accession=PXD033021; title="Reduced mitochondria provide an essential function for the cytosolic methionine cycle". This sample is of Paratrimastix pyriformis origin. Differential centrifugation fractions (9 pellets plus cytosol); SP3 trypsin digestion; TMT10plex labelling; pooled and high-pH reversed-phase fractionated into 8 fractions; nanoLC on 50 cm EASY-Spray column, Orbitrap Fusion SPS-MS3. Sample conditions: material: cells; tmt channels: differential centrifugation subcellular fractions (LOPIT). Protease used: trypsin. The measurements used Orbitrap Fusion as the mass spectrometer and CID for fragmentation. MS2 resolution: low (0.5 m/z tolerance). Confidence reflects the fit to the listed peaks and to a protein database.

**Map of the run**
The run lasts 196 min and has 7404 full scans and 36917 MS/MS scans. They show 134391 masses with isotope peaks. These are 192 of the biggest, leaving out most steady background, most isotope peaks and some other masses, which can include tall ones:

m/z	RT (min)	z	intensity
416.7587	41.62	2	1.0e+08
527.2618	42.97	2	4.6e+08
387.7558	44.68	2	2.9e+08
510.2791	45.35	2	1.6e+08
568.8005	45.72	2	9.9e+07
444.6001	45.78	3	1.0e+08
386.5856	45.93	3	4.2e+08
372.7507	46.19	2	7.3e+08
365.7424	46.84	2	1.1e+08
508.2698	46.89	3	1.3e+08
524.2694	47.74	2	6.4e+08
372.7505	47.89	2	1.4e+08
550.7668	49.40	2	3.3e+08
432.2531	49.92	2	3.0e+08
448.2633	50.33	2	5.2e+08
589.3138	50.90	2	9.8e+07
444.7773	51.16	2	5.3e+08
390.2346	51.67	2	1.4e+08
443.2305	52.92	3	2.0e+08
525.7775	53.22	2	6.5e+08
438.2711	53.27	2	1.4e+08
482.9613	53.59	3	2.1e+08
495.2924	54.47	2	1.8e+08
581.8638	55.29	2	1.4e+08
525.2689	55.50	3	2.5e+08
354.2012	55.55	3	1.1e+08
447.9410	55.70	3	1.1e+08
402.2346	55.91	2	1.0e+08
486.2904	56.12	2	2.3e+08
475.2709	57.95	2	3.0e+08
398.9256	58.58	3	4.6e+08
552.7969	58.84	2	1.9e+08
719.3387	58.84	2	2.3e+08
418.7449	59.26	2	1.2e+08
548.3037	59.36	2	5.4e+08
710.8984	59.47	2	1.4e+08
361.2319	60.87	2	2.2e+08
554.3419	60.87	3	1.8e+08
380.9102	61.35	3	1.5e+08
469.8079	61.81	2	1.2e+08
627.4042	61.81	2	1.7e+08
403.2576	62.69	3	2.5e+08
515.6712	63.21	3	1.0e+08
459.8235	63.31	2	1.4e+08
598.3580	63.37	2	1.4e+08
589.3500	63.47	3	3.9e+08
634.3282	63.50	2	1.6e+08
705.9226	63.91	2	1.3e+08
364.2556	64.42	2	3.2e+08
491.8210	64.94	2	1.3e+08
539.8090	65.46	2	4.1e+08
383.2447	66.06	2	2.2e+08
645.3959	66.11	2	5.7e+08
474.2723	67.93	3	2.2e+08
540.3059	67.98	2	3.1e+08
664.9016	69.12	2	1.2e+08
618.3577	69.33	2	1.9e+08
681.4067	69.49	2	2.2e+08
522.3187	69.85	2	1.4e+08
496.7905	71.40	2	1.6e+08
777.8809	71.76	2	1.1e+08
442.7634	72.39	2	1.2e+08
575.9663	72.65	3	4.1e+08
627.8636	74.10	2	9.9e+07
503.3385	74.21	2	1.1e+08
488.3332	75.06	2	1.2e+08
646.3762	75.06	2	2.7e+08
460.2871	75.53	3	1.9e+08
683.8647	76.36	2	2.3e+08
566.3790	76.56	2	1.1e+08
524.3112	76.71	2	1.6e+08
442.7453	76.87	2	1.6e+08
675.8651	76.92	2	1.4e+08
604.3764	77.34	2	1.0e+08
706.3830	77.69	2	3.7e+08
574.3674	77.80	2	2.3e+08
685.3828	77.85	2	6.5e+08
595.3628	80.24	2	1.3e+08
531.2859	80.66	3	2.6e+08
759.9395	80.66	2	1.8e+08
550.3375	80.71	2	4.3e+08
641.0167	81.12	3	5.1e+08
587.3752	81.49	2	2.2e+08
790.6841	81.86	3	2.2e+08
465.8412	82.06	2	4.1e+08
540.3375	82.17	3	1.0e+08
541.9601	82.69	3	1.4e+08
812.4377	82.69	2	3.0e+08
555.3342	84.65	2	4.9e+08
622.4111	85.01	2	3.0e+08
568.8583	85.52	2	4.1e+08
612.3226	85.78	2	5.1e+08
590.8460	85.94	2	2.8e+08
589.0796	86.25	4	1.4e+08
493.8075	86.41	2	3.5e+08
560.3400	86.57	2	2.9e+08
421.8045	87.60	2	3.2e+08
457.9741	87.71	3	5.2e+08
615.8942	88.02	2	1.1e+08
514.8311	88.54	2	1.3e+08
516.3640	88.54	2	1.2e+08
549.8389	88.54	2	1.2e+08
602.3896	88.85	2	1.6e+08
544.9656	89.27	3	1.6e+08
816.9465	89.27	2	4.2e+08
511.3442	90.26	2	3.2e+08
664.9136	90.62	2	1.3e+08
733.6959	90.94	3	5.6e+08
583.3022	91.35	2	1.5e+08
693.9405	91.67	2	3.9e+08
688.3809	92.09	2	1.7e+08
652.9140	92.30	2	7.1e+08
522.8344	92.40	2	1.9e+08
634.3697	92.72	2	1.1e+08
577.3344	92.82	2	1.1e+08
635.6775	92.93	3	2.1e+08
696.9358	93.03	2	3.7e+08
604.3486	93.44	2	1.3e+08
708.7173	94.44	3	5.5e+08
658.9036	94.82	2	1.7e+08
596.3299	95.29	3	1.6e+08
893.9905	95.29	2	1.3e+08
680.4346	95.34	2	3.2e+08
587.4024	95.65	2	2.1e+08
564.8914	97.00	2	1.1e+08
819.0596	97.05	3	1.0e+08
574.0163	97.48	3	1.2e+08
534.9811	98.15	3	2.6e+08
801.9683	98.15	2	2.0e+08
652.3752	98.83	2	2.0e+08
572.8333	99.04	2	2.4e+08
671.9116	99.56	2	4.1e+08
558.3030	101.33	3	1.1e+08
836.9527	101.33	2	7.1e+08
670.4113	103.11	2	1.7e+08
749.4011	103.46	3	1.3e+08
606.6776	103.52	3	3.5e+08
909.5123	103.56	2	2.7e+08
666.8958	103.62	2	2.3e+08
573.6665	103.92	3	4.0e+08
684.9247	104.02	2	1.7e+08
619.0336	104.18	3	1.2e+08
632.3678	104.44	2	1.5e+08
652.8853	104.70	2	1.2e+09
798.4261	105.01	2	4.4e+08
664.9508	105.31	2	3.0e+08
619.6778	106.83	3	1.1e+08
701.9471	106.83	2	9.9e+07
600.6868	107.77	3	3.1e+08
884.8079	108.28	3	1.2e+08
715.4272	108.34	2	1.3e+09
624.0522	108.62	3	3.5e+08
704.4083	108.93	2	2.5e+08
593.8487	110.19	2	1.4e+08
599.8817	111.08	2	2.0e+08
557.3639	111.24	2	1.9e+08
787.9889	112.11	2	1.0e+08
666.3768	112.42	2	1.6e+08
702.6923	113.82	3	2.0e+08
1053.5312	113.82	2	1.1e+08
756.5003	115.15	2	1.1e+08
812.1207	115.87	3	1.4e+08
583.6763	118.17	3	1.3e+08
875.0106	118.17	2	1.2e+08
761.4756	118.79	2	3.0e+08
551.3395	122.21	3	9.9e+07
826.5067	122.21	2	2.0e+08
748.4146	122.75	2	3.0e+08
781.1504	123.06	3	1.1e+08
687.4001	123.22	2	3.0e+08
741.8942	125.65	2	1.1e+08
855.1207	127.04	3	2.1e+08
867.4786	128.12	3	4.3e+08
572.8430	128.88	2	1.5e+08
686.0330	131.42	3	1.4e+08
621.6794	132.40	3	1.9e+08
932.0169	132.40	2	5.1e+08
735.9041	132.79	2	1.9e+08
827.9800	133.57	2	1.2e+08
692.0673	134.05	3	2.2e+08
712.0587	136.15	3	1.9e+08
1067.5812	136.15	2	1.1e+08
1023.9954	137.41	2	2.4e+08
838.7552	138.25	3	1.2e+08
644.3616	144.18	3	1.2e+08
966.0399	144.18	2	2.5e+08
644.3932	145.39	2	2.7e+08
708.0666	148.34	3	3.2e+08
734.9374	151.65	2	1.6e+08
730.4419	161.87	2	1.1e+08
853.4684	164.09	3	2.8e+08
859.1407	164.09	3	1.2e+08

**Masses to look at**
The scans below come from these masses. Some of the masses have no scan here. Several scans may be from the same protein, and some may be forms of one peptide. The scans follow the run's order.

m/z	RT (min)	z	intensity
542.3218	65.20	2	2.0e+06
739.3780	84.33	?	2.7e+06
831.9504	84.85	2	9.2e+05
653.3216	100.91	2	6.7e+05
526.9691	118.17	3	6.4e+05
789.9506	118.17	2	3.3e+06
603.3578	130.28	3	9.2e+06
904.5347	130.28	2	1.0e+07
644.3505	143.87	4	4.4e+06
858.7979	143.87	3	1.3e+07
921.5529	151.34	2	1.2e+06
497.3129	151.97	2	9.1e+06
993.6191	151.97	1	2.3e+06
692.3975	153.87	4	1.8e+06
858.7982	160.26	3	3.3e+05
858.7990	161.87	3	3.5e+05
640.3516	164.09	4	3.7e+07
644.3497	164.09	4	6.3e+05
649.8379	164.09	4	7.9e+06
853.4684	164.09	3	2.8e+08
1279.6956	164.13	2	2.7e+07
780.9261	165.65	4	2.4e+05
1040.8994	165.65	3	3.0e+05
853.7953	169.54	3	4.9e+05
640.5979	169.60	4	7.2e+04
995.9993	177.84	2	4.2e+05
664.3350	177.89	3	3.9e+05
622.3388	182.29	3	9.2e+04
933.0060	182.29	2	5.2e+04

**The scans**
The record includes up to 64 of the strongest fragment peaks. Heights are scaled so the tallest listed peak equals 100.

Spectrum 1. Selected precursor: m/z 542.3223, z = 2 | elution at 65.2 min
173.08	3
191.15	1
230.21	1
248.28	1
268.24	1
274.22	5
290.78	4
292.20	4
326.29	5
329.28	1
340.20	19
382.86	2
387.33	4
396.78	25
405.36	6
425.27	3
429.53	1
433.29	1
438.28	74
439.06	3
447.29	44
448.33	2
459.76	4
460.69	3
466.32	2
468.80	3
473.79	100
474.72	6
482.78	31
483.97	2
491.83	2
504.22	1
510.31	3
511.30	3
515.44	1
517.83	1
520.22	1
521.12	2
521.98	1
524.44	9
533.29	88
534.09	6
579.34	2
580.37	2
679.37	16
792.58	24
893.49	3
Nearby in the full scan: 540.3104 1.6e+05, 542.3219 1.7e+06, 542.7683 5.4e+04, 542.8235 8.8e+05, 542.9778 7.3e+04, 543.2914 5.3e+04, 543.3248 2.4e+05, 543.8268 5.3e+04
Ion assignments: p-H2O 2+ = 533.29 | a2 = 438.28 | b6 2+ = 447.29 | b7 2+ = 482.78 | b5 2+ = 396.78 | b5 = 792.58 | b4 2+ = 340.20 | b4 = 679.37 | y4 = 405.36 | y3-H2O = 274.22 | y4-H2O = 387.33 | y3 = 292.20 | b6 = 893.49 | y2-H2O = 173.08 | b3 = 580.37 | y2 = 191.15
Match: [+229.1629]-VHNVLTAT (prob. 0.99)
From: NAD(P) transhydrogenase, mitochondrial (PAPYR_8461, B0F474)

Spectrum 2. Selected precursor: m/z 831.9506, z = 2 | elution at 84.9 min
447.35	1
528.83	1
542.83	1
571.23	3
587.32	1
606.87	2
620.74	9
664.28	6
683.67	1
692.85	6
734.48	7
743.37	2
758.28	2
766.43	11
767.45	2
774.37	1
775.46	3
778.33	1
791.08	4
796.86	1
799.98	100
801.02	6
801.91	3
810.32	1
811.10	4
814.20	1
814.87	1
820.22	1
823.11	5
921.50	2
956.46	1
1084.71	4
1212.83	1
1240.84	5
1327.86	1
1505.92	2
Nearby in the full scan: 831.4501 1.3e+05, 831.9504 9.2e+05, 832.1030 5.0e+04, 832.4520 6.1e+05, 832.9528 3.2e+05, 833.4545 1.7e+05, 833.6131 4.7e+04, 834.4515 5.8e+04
Ion assignments: b10 2+ = 766.43 | b7 2+ = 620.74 | b9 2+ = 692.85 | b8 2+ = 664.28 | p-H2O 2+ = 823.11 | b7 = 1240.84 | b5 = 1084.71 | b6 2+ = 571.23 | b4 = 921.50
Match: [+229.1629]-K[+229.1629]GNYYGVSGM[+15.9949]L (prob. 0.99)
From: NAD(P) transhydrogenase, mitochondrial (PAPYR_8461, B0F474)

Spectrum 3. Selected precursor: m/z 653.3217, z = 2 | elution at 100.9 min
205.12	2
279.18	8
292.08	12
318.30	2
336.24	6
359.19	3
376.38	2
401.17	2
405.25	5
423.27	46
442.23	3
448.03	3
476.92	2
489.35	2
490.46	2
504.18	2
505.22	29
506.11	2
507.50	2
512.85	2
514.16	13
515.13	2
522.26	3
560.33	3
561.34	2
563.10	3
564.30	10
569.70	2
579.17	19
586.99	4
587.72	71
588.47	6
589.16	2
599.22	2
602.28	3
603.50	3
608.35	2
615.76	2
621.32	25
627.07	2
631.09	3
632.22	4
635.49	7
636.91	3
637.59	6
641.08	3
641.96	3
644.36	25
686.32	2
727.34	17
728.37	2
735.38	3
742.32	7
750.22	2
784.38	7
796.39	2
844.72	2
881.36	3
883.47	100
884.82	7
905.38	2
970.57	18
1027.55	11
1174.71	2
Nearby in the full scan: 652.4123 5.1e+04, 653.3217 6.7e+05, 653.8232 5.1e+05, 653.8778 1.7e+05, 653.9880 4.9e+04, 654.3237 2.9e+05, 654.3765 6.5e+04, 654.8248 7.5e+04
Compared with scan 2, this peptide measures about 357.26 Da lighter. Moved by the same mass: that scan's b4 to 564.30 (b3 here), b5 to 727.34 (b4 here), b7 to 883.47 (b6 here).
Ion assignments: b6 = 883.47 | y4 = 423.27 | p-H2O 2+ = 644.36 | y6 = 579.17 | b7 = 970.57 | b4 = 727.34 | b8 = 1027.55 | b3 = 564.30 | y2 = 279.18 | y7 = 742.32 | b5 = 784.38 | y3 = 336.24 | y4-H2O = 405.25 | y5 = 522.26 | b4 13C = 728.37
Match: [+229.1629]-GNYYGVSGM[+15.9949]L (prob. 0.99)
From: NAD(P) transhydrogenase, mitochondrial (PAPYR_8461, B0F474)

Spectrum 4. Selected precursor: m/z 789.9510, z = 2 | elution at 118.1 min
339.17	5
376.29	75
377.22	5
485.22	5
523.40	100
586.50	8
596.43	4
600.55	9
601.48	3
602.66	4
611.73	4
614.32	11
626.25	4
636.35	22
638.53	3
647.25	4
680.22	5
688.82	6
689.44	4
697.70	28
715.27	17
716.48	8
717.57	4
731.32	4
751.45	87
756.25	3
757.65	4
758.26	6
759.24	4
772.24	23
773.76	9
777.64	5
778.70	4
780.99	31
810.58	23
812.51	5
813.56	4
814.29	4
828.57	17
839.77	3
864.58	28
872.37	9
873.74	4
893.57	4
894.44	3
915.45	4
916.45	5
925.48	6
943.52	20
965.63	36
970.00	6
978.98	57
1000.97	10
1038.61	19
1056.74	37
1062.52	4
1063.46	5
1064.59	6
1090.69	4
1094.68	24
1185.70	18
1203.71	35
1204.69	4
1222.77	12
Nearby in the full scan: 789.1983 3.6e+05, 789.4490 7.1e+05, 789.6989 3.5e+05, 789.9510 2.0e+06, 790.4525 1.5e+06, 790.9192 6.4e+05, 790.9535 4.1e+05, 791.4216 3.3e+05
Ion assignments: y2 = 523.40 | y4 = 751.45 | y1 = 376.29 | b10 = 1056.74 | y6 = 965.63 | b11 = 1203.71 | p-H2O 2+ = 780.99 | y5 = 864.58 | y7 = 1094.68 | b8-H2O = 810.58 | y3 = 636.35 | b9 = 943.52 | b10-H2O = 1038.61 | b11-H2O = 1185.70 | b8 = 828.57 | b7 = 715.27 | y8 = 1222.77 | b6 = 614.32 | b9-H2O = 925.48 | b5 = 485.22 | b4-H2O = 339.17 | y1 13C = 377.22 | b6-H2O = 596.43
Match: AITAQETIDLFK[+229.1629] (prob. 0.99)
From: NAD(P) transhydrogenase, mitochondrial (PAPYR_8461, B0F474)

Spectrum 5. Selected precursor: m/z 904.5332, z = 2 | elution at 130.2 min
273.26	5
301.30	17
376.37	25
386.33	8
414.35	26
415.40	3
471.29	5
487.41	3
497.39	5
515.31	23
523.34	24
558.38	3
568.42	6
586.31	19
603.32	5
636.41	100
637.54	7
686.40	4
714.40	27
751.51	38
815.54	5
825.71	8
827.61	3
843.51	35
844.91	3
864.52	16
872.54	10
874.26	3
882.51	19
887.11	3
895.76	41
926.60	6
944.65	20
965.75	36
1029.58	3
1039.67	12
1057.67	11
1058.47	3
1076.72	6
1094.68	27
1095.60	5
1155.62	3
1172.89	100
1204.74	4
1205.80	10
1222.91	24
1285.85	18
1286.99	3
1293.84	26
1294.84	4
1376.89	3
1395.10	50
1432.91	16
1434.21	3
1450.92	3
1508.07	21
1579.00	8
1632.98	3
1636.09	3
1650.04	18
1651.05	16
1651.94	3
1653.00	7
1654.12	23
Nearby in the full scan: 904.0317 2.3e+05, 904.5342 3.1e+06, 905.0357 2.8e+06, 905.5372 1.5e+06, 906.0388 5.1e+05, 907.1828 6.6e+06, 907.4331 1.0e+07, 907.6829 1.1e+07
Against scan 4, this peptide measures about 229.16 Da heavier. Shared peaks include that scan's y1, y2, y3, y4, y5, y6, y7 and y8. Shifted by that mass: that scan's b5 to 714.40, b6 to 843.51, b7 to 944.65, b8 to 1057.67, b9 to 1172.89.
Ion assignments: y3 = 636.41 | b9 = 1172.89 | y10 = 1395.10 | p-H2O 2+ = 895.76 | y4 = 751.51 | y6 = 965.75 | b6 = 843.51 | b5 = 714.40 | y7 = 1094.68 | b2 = 414.35 | y9 = 1293.84 | y1 = 376.37 | y8 = 1222.91 | y2 = 523.34 | b3 = 515.31 | y11 = 1508.07 | b7 = 944.65 | b4 = 586.31 | b10 = 1285.85 | b1 = 301.30 | b11 = 1432.91 | y5 = 864.52 | b8-H2O = 1039.67 | b8 = 1057.67 | y8-NH3 = 1205.80 | a2 = 386.33 | b6-H2O = 825.71 | y3 13C = 637.54 | b4-H2O = 568.42 | y7-H2O = 1076.72 | b7-H2O = 926.60 | y7 13C = 1095.60 | a1 = 273.26 | b3-H2O = 497.39 | a6 = 815.54 | a5 = 686.40 | y8-H2O = 1204.74 | y9 13C = 1294.84 | b10 13C = 1286.99 | b8 13C = 1058.47 | y10-H2O = 1376.89 | a3 = 487.41 | a4 = 558.38 | b2 13C = 415.40 | b9-NH3 = 1155.62
Match: [+229.1629]-AITAQETIDLFK[+229.1629] (prob. 0.99)
From: NAD(P) transhydrogenase, mitochondrial (PAPYR_8461, B0F474)

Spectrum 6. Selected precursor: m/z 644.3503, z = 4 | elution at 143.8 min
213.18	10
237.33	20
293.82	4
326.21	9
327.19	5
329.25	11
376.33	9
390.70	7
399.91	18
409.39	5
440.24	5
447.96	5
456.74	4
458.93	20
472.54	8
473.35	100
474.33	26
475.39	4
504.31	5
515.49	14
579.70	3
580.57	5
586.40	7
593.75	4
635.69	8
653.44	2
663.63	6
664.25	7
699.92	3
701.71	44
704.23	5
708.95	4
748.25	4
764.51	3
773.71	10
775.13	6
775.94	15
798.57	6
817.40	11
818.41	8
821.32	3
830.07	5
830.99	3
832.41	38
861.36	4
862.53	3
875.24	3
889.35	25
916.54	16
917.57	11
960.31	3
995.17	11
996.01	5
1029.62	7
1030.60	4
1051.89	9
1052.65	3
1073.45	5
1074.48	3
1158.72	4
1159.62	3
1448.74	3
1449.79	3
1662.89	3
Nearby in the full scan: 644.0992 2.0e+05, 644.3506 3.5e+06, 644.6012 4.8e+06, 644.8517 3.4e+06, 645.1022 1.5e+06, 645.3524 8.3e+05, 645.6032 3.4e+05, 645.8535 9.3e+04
Ion assignments: y2 = 473.35 | b10-H2O 2+ or b16 3+ = 701.71 | b12 2+ = 832.41 | y2 13C = 474.33 | b13 2+ = 889.35 | b6 2+ = 458.93 | y2 2+ = 237.33 | y5 2+ = 399.91 | b6 = 916.54 | b7 2+ = 515.49 | b5 = 817.40 | b15 2+ = 995.17 | b6 13C = 917.57 | b1 = 329.25 | y11 2+ = 773.71 | y1 = 376.33 | b16 2+ = 1051.89 | y9 2+ = 635.69 | b7 = 1029.62 | y3 = 586.40 | y5 = 798.57 | y12 2+ = 830.07 | y6 2+ = 456.74 | b7 13C = 1030.60 | y10 2+ = 708.95 | b8 = 1158.72 | y3 2+ = 293.82 | y11-H2O 2+ = 764.51 | b12 = 1662.89 | y10-H2O 2+ = 699.92 | b8 13C = 1159.62 | b9 2+ = 653.44
Match: [+229.1629]-VPYDIVLEM[+15.9949]DEINPDLPK[+229.1629] (prob. 0.99)
From: NAD(P) transhydrogenase, mitochondrial (PAPYR_8461, B0F474)

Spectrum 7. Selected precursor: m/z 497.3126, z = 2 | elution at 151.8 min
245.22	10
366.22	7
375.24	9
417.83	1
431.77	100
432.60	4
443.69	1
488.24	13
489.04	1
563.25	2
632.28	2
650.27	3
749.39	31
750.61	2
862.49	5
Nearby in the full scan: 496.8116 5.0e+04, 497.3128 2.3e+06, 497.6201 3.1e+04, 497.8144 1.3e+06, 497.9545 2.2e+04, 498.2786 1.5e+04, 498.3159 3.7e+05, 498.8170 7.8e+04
Ion assignments: b5 = 749.39 | p-H2O 2+ = 488.24 | y2 = 245.22 | b6 = 862.49 | b4 = 650.27 | b4-H2O = 632.28 | b3 = 563.25
Match: [+229.1629]-SFVSVIL (prob. 0.98)
From: NAD(P) transhydrogenase, mitochondrial (PAPYR_8461, B0F474)

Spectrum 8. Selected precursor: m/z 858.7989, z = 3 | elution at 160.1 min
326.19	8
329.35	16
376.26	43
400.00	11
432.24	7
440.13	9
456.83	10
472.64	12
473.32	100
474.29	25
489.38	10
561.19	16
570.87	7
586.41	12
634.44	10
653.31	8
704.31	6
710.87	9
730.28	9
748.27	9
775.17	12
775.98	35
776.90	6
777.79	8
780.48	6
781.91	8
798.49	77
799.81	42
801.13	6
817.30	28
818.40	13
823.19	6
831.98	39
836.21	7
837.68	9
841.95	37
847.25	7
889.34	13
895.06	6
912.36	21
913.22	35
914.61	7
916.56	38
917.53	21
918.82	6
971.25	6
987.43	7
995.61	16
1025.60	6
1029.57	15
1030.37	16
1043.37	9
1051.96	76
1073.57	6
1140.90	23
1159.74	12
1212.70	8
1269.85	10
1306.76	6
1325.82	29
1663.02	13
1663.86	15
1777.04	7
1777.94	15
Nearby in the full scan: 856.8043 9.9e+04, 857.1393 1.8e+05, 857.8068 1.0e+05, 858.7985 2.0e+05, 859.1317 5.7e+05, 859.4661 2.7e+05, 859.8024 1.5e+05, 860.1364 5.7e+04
The same neutral mass as scan 6, in a different charge state, but 16 min later. The peaks in common include that scan's b13 2+, b16 2+, y1, y2, y3, y5, y5 2+ and y6 2+.
Ion assignments: y2 = 473.32 | y5 = 798.49 | b16 2+ = 1051.96 | y1 = 376.26 | b12 2+ = 831.98 | b6 = 916.56 | y2 13C = 474.29 | b6 13C = 917.53 | b1 = 329.35 | b7 = 1029.57 | b13 2+ = 889.34 | y3 = 586.41 | y5 2+ = 400.00 | y6 2+ = 456.83 | b10 2+ = 710.87 | b9 2+ = 653.31 | b13 = 1777.04 | y5-H2O = 780.48 | y7 = 1025.60 | b4 = 704.31
Match: [+229.1629]-VPYDIVLEM[+15.9949]DEINPDLPK[+229.1629] (prob. 0.99)
From: NAD(P) transhydrogenase, mitochondrial (PAPYR_8461, B0F474)

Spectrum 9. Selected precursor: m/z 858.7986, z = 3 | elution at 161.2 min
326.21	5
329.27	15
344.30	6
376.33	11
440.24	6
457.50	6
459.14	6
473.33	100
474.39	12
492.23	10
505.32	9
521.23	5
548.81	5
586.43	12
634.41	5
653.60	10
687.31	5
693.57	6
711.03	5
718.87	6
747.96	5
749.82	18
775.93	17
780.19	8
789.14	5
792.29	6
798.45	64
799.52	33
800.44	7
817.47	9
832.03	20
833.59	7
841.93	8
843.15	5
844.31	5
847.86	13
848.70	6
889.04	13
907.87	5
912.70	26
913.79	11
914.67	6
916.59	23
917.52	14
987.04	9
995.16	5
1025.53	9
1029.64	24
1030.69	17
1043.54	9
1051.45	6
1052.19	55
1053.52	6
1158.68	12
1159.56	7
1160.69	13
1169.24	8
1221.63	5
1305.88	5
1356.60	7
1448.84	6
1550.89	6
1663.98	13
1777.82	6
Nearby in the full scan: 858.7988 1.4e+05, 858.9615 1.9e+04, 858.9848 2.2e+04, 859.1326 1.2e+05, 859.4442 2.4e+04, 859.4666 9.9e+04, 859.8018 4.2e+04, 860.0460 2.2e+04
The same precursor as scan 8. Shared peaks include scan 8's b10 2+, b12 2+, b13 2+, y1, y2, y3, y5 and y7.
Ion assignments: y2 = 473.33 | y5 = 798.45 | y5 13C = 799.52 | y6 = 912.70 | b7 = 1029.64 | b6 = 916.59 | b12 2+ = 832.03 | b7 13C = 1030.69 | b1 = 329.27 | b6 13C = 917.52 | b13 2+ = 889.04 | y3 = 586.43 | b8 = 1158.68 | y2 13C = 474.39 | y1 = 376.33 | y6 13C = 913.79 | b9 2+ = 653.60 | y7 = 1025.53 | b5 = 817.47 | b8 13C = 1159.56 | b15 2+ = 995.16 | b10 2+ = 711.03
Match: [+229.1629]-VPYDIVLEM[+15.9949]DEINPDLPK[+229.1629] (prob. 0.99)
From: NAD(P) transhydrogenase, mitochondrial (PAPYR_8461, B0F474)

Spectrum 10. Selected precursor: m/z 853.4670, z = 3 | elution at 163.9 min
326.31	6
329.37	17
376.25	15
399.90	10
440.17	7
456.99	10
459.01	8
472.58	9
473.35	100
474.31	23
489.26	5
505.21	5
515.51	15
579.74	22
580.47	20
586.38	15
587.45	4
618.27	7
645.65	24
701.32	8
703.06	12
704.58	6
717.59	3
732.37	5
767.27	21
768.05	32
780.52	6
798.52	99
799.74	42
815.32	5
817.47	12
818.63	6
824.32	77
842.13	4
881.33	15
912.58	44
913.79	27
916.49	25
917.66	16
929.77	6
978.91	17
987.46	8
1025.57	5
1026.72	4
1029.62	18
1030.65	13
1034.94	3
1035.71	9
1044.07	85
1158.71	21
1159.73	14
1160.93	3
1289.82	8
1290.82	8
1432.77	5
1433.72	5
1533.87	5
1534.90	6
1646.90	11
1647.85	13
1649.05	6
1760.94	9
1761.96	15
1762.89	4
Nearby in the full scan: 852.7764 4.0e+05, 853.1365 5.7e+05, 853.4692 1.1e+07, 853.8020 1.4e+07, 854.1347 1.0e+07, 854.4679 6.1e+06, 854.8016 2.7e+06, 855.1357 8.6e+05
Relative to scan 6, the neutral mass is about 15.99 Da lighter. Recurring here: that scan's b7 2+, b8, y1, y2, y3, y5, y5 2+ and y6 2+. Shifted by that mass, divided by the ion's charge: that scan's b9 2+ to 645.65, b12 to 1646.90, b12 2+ to 824.32, b13 2+ to 881.33, b15 2+ to 987.46.
Ion assignments: y2 = 473.35 | y5 = 798.52 | b12 2+ = 824.32 | y6 = 912.58 | b6 = 916.49 | b9 2+ = 645.65 | y2 13C = 474.31 | b8 = 1158.71 | b11 2+ = 767.27 | b7 = 1029.62 | b1 = 329.37 | b6 13C = 917.66 | b13 2+ = 881.33 | b7 2+ = 515.51 | y3 = 586.38 | y1 = 376.25 | b8 13C = 1159.73 | b7 13C = 1030.65 | b12 13C = 1647.85 | b5 = 817.47 | b10 2+ = 703.06 | b12 = 1646.90 | y5 2+ = 399.90 | y6 2+ = 456.99 | b13 = 1760.94 | b15 2+ = 987.46 | b6 2+ = 459.01 | b9 = 1289.82 | b9 13C = 1290.82 | b5 13C = 818.63 | b14 2+ = 929.77 | b11 13C = 1534.90 | b4 = 704.58 | y5-H2O = 780.52 | y7 = 1025.57 | b11 = 1533.87 | y7 13C = 1026.72 | y3 13C = 587.45
Match: [+229.1629]-VPYDIVLEMDEINPDLPK[+229.1629] (prob. 0.99)
From: NAD(P) transhydrogenase, mitochondrial (PAPYR_8461, B0F474)

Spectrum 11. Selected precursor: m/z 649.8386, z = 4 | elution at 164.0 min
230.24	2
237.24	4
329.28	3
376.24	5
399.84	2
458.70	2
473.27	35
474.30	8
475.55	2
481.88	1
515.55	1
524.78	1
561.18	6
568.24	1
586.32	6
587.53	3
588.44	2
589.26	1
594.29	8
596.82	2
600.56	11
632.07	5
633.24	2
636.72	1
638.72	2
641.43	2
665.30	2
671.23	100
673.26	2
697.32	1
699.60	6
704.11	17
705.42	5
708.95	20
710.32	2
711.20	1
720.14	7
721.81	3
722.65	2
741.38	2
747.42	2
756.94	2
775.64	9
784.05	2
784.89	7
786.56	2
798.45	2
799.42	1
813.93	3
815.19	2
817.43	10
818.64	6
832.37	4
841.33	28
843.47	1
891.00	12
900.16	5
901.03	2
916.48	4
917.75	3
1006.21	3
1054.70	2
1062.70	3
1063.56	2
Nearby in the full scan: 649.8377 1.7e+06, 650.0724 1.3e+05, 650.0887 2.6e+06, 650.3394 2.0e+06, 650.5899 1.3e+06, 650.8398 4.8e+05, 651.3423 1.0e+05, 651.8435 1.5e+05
Ion assignments: none made
Match: none found

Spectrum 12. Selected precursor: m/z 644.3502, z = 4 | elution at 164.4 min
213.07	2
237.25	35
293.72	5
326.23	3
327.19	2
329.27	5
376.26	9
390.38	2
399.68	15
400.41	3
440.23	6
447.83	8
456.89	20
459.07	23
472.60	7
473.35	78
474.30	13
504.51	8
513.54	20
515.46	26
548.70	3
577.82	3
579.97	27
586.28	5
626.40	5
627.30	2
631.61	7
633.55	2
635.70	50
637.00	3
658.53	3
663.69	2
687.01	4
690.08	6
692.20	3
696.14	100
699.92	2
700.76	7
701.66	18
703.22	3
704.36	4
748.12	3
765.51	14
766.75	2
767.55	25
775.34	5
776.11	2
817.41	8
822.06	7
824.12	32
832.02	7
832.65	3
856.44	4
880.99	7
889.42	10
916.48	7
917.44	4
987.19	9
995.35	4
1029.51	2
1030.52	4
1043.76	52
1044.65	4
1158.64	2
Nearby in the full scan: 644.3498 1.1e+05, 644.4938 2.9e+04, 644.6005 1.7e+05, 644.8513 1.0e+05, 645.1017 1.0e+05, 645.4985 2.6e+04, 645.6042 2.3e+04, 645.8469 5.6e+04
The same precursor as scan 6, but 21 min later. The peaks in common include that scan's b13 2+, y1, y2, y2 2+, y3 2+, y5 2+, y6 2+ and y9 2+.
Ion assignments: y2 = 473.35 | y9 2+ = 635.70 | y2 2+ = 237.25 | b8 2+ = 579.97 | b7 2+ = 515.46 | y7 2+ = 513.54 | y6 2+ = 456.89 | y5 2+ = 399.68 | y2 13C = 474.30 | b13 2+ = 889.42 | y1 = 376.26 | b5 = 817.41 | b6 = 916.48 | b12 2+ = 832.02 | b11 2+ = 775.34 | b1 = 329.27 | y3 2+ = 293.72 | b6 13C = 917.44 | b4 = 704.36 | y8 2+ = 577.82 | b7 = 1029.51 | b8 = 1158.64
Match: [+229.1629]-VPYDIVLEM[+15.9949]DEINPDLPK[+229.1629] (prob. 0.99)
From: NAD(P) transhydrogenase, mitochondrial (PAPYR_8461, B0F474)

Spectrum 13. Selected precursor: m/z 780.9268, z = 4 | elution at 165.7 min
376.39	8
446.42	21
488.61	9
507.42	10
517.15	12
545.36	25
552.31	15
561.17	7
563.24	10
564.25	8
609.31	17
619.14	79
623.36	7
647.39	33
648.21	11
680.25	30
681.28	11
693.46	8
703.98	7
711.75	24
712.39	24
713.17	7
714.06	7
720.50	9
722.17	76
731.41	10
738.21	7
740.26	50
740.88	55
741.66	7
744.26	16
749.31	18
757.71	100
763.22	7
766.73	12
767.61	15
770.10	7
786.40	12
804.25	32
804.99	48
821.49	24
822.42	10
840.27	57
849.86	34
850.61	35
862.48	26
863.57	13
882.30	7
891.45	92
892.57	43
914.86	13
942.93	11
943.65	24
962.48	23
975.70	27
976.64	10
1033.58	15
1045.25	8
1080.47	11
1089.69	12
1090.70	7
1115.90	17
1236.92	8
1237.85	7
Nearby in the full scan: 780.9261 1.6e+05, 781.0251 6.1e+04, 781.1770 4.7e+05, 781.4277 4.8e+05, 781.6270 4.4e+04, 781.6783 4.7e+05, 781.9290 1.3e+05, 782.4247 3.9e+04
Against scan 7, the neutral mass is about 2127.07 Da heavier. The peaks in common include that scan's b3, b5 and b6.
Ion assignments: y14 2+ = 757.71 | y6 = 891.45 | b16 2+ = 840.27 | y6 13C = 892.57 | y17 2+ = 849.86 | b11 2+ = 647.39 | b15 2+ = 804.25 | b7 = 975.70 | b6 = 862.48 | b3-H2O or b9 2+ = 545.36 | y16 2+ = 821.49 | y7 = 962.48 | y6 2+ = 446.42 | b5 = 749.31 | b23 2+ = 1115.90 | y8 = 1033.58 | b6 13C = 863.57 | y18 2+ or b18-H2O 2+ = 914.86 | y15 2+ = 786.40 | b9 = 1089.69 | y19 2+ = 942.93 | b7 13C = 976.64 | b5-H2O = 731.41 | b3 = 563.24 | y2 = 507.42 | y21 2+ = 1045.25 | y4 = 693.46 | y1 = 376.39 | b9 13C = 1090.70
Match: [+229.1629]-SFVSVILGGFGEGAGAPAVAAAAPTGEMK[+229.1629] (prob. 0.99)
From: NAD(P) transhydrogenase, mitochondrial (PAPYR_8461, B0F474)

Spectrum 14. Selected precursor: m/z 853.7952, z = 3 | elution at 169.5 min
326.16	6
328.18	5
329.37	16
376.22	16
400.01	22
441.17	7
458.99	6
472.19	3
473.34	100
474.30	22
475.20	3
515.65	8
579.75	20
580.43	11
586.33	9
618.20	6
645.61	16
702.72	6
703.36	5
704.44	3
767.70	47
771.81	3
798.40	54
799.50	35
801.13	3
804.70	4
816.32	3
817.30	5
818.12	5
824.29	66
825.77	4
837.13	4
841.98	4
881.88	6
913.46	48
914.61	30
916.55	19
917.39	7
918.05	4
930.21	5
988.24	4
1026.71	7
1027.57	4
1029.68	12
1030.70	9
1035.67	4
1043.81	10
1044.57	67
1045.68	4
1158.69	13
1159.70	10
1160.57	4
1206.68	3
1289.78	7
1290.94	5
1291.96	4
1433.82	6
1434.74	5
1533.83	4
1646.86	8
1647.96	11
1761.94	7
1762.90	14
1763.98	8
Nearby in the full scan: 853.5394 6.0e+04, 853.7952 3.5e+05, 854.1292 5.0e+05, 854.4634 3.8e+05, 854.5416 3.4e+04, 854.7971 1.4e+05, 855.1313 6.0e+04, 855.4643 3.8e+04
Against scan 10, the neutral mass is about 0.98 Da heavier. Shared peaks include scan 10's b12, b12 2+, b14 2+, y1, y2, y3, y5 and y5 2+.
Ion assignments: y2 = 473.34 | b12 2+ = 824.29 | y5 = 798.40 | y6 = 913.46 | b11 2+ = 767.70 | y5 13C = 799.50 | y6 13C = 914.61 | y5 2+ = 400.01 | y2 13C = 474.30 | b8 2+ = 579.75 | b6 = 916.55 | b9 2+ = 645.61 | y1 = 376.22 | b1 = 329.37 | b8 = 1158.69 | b7 = 1029.68 | b8 13C = 1159.70 | b16 2+ = 1043.81 | b7 13C = 1030.70 | y3 = 586.33 | b7 2+ = 515.65 | b12 = 1646.86 | b13 = 1761.94 | b6 13C = 917.39 | y7 = 1026.71 | b9 = 1289.78 | b14 2+ = 930.21 | b5 = 817.30 | b9 13C = 1290.94 | b11 = 1533.83 | y7 13C = 1027.57
Match: [+229.1629]-VPYDIVLEMDEIN[+0.9840]PDLPK[+229.1629] (prob. 0.99)
From: NAD(P) transhydrogenase, mitochondrial (PAPYR_8461, B0F474)

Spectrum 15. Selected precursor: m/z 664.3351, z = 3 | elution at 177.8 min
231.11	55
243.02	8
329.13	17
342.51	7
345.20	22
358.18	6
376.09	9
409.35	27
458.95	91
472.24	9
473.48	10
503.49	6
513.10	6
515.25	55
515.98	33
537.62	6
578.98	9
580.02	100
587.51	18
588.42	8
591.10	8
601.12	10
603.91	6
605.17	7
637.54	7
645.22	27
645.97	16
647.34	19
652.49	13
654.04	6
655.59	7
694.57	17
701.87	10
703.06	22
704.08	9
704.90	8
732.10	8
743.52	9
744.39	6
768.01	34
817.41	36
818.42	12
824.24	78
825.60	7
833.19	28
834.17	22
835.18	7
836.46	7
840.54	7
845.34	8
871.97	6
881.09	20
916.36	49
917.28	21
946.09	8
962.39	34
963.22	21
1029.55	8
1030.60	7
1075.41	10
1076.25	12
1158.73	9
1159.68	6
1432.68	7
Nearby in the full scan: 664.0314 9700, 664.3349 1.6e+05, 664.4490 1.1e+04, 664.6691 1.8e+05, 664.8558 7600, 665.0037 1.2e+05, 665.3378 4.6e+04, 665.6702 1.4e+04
Compared with scan 10, this peptide measures about 567.40 Da lighter. The peaks in common include scan 10's b6 2+, b7, b7 2+, b8, b9 2+, b10 2+, b12 2+ and b13 2+. Shifted by that mass: that scan's y5 to 231.11 (y2 here), y6 to 345.20 (y3 here).
Ion assignments: b8 2+ = 580.02 | b6 2+ = 458.95 | b12 2+ = 824.24 | y2 = 231.11 | b7 2+ = 515.25 | b6 = 916.36 | b5 = 817.41 | y8 = 962.39 | y7 = 833.19 | b9 2+ = 645.22 | y3 = 345.20 | b10 2+ = 703.06 | y8 13C = 963.22 | b6 13C = 917.28 | b13 2+ = 881.09 | b1 = 329.13 | b5 13C = 818.42 | y9 = 1075.41 | b8 = 1158.73 | b7 = 1029.55 | b8 13C = 1159.68 | b13-H2O 2+ = 871.97
Match: [+229.1629]-VPYDIVLEMDEINPD (prob. 0.99)
From: NAD(P) transhydrogenase, mitochondrial (PAPYR_8461, B0F474)

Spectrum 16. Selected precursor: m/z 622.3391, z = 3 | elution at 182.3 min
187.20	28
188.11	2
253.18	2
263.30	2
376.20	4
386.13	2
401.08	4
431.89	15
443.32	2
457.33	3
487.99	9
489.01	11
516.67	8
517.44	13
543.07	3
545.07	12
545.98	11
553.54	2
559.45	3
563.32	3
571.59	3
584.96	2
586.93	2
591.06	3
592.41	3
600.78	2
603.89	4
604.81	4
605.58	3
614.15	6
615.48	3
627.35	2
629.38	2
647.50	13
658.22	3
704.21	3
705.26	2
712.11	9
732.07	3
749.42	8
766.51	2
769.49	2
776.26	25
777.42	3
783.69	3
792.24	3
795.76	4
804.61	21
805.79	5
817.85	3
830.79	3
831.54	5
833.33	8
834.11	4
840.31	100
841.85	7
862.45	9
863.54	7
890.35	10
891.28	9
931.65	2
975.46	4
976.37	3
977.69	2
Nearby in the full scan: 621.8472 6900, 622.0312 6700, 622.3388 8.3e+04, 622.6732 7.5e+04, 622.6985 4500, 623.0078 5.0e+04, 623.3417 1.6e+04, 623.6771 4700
Compared with scan 7, the neutral mass is about 871.38 Da heavier. The peaks in common include that scan's b3, b5 and b6.
Ion assignments: b16 2+ = 840.31 | y2 = 187.20 | y9 = 776.26 | b15 2+ = 804.61 | b6 2+ = 431.89 | b11 2+ = 647.50 | b9 2+ = 545.07 | y11 = 890.35 | b12 2+ = 712.11 | b6 = 862.45 | y10 = 833.33 | b5 = 749.42 | b3 = 563.32 | y9 13C = 777.42 | y5 = 386.13 | y6 = 443.32 | y8 = 629.38
Match: [+229.1629]-SFVSVILGGFGEGAGAPA (prob. 0.99)
From: NAD(P) transhydrogenase, mitochondrial (PAPYR_8461, B0F474)

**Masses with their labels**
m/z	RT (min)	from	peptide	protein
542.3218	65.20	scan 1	[+229.1629]-VHNVLTAT	NAD(P) transhydrogenase, mitochondrial (B0F474)
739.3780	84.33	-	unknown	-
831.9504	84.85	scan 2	[+229.1629]-K[+229.1629]GNYYGVSGM[+15.9949]L	NAD(P) transhydrogenase, mitochondrial (B0F474)
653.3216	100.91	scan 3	[+229.1629]-GNYYGVSGM[+15.9949]L	NAD(P) transhydrogenase, mitochondrial (B0F474)
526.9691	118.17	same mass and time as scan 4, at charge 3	AITAQETIDLFK[+229.1629]	NAD(P) transhydrogenase, mitochondrial (B0F474)
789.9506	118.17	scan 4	AITAQETIDLFK[+229.1629]	NAD(P) transhydrogenase, mitochondrial (B0F474)
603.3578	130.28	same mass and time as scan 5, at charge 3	[+229.1629]-AITAQETIDLFK[+229.1629]	NAD(P) transhydrogenase, mitochondrial (B0F474)
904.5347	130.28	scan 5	[+229.1629]-AITAQETIDLFK[+229.1629]	NAD(P) transhydrogenase, mitochondrial (B0F474)
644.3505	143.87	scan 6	[+229.1629]-VPYDIVLEM[+15.9949]DEINPDLPK[+229.1629]	NAD(P) transhydrogenase, mitochondrial (B0F474)
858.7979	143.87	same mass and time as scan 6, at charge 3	[+229.1629]-VPYDIVLEM[+15.9949]DEINPDLPK[+229.1629]	NAD(P) transhydrogenase, mitochondrial (B0F474)
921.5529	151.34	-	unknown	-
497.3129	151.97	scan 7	[+229.1629]-SFVSVIL	NAD(P) transhydrogenase, mitochondrial (B0F474)
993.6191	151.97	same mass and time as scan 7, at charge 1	[+229.1629]-SFVSVIL	NAD(P) transhydrogenase, mitochondrial (B0F474)
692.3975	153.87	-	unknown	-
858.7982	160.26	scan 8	[+229.1629]-VPYDIVLEM[+15.9949]DEINPDLPK[+229.1629]	NAD(P) transhydrogenase, mitochondrial (B0F474)
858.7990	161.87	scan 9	[+229.1629]-VPYDIVLEM[+15.9949]DEINPDLPK[+229.1629]	NAD(P) transhydrogenase, mitochondrial (B0F474)
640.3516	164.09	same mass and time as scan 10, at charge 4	[+229.1629]-VPYDIVLEMDEINPDLPK[+229.1629]	NAD(P) transhydrogenase, mitochondrial (B0F474)
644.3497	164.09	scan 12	[+229.1629]-VPYDIVLEM[+15.9949]DEINPDLPK[+229.1629]	NAD(P) transhydrogenase, mitochondrial (B0F474)
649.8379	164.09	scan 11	unknown	-
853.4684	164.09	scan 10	[+229.1629]-VPYDIVLEMDEINPDLPK[+229.1629]	NAD(P) transhydrogenase, mitochondrial (B0F474)
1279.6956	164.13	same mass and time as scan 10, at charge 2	[+229.1629]-VPYDIVLEMDEINPDLPK[+229.1629]	NAD(P) transhydrogenase, mitochondrial (B0F474)
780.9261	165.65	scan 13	[+229.1629]-SFVSVILGGFGEGAGAPAVAAAAPTGEMK[+229.1629]	NAD(P) transhydrogenase, mitochondrial (B0F474)
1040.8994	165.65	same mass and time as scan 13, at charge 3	[+229.1629]-SFVSVILGGFGEGAGAPAVAAAAPTGEMK[+229.1629]	NAD(P) transhydrogenase, mitochondrial (B0F474)
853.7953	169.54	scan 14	[+229.1629]-VPYDIVLEMDEIN[+0.9840]PDLPK[+229.1629]	NAD(P) transhydrogenase, mitochondrial (B0F474)
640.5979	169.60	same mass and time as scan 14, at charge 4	[+229.1629]-VPYDIVLEMDEIN[+0.9840]PDLPK[+229.1629]	NAD(P) transhydrogenase, mitochondrial (B0F474)
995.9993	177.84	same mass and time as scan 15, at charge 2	[+229.1629]-VPYDIVLEMDEINPD	NAD(P) transhydrogenase, mitochondrial (B0F474)
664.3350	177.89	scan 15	[+229.1629]-VPYDIVLEMDEINPD	NAD(P) transhydrogenase, mitochondrial (B0F474)
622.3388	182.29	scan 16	[+229.1629]-SFVSVILGGFGEGAGAPA	NAD(P) transhydrogenase, mitochondrial (B0F474)
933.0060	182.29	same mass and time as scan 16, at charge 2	[+229.1629]-SFVSVILGGFGEGAGAPA	NAD(P) transhydrogenase, mitochondrial (B0F474)

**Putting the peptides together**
- Scans 1, 2, 3, 4, 5, 6, 7, 8, 9, 10, 12, 13, 14, 15 and 16: 9 peptides of NAD(P) transhydrogenase, mitochondrial (PAPYR_8461, B0F474). These scans cover residues 17-24, 47-57, 299-339 and 399-416 of its 1151 residues.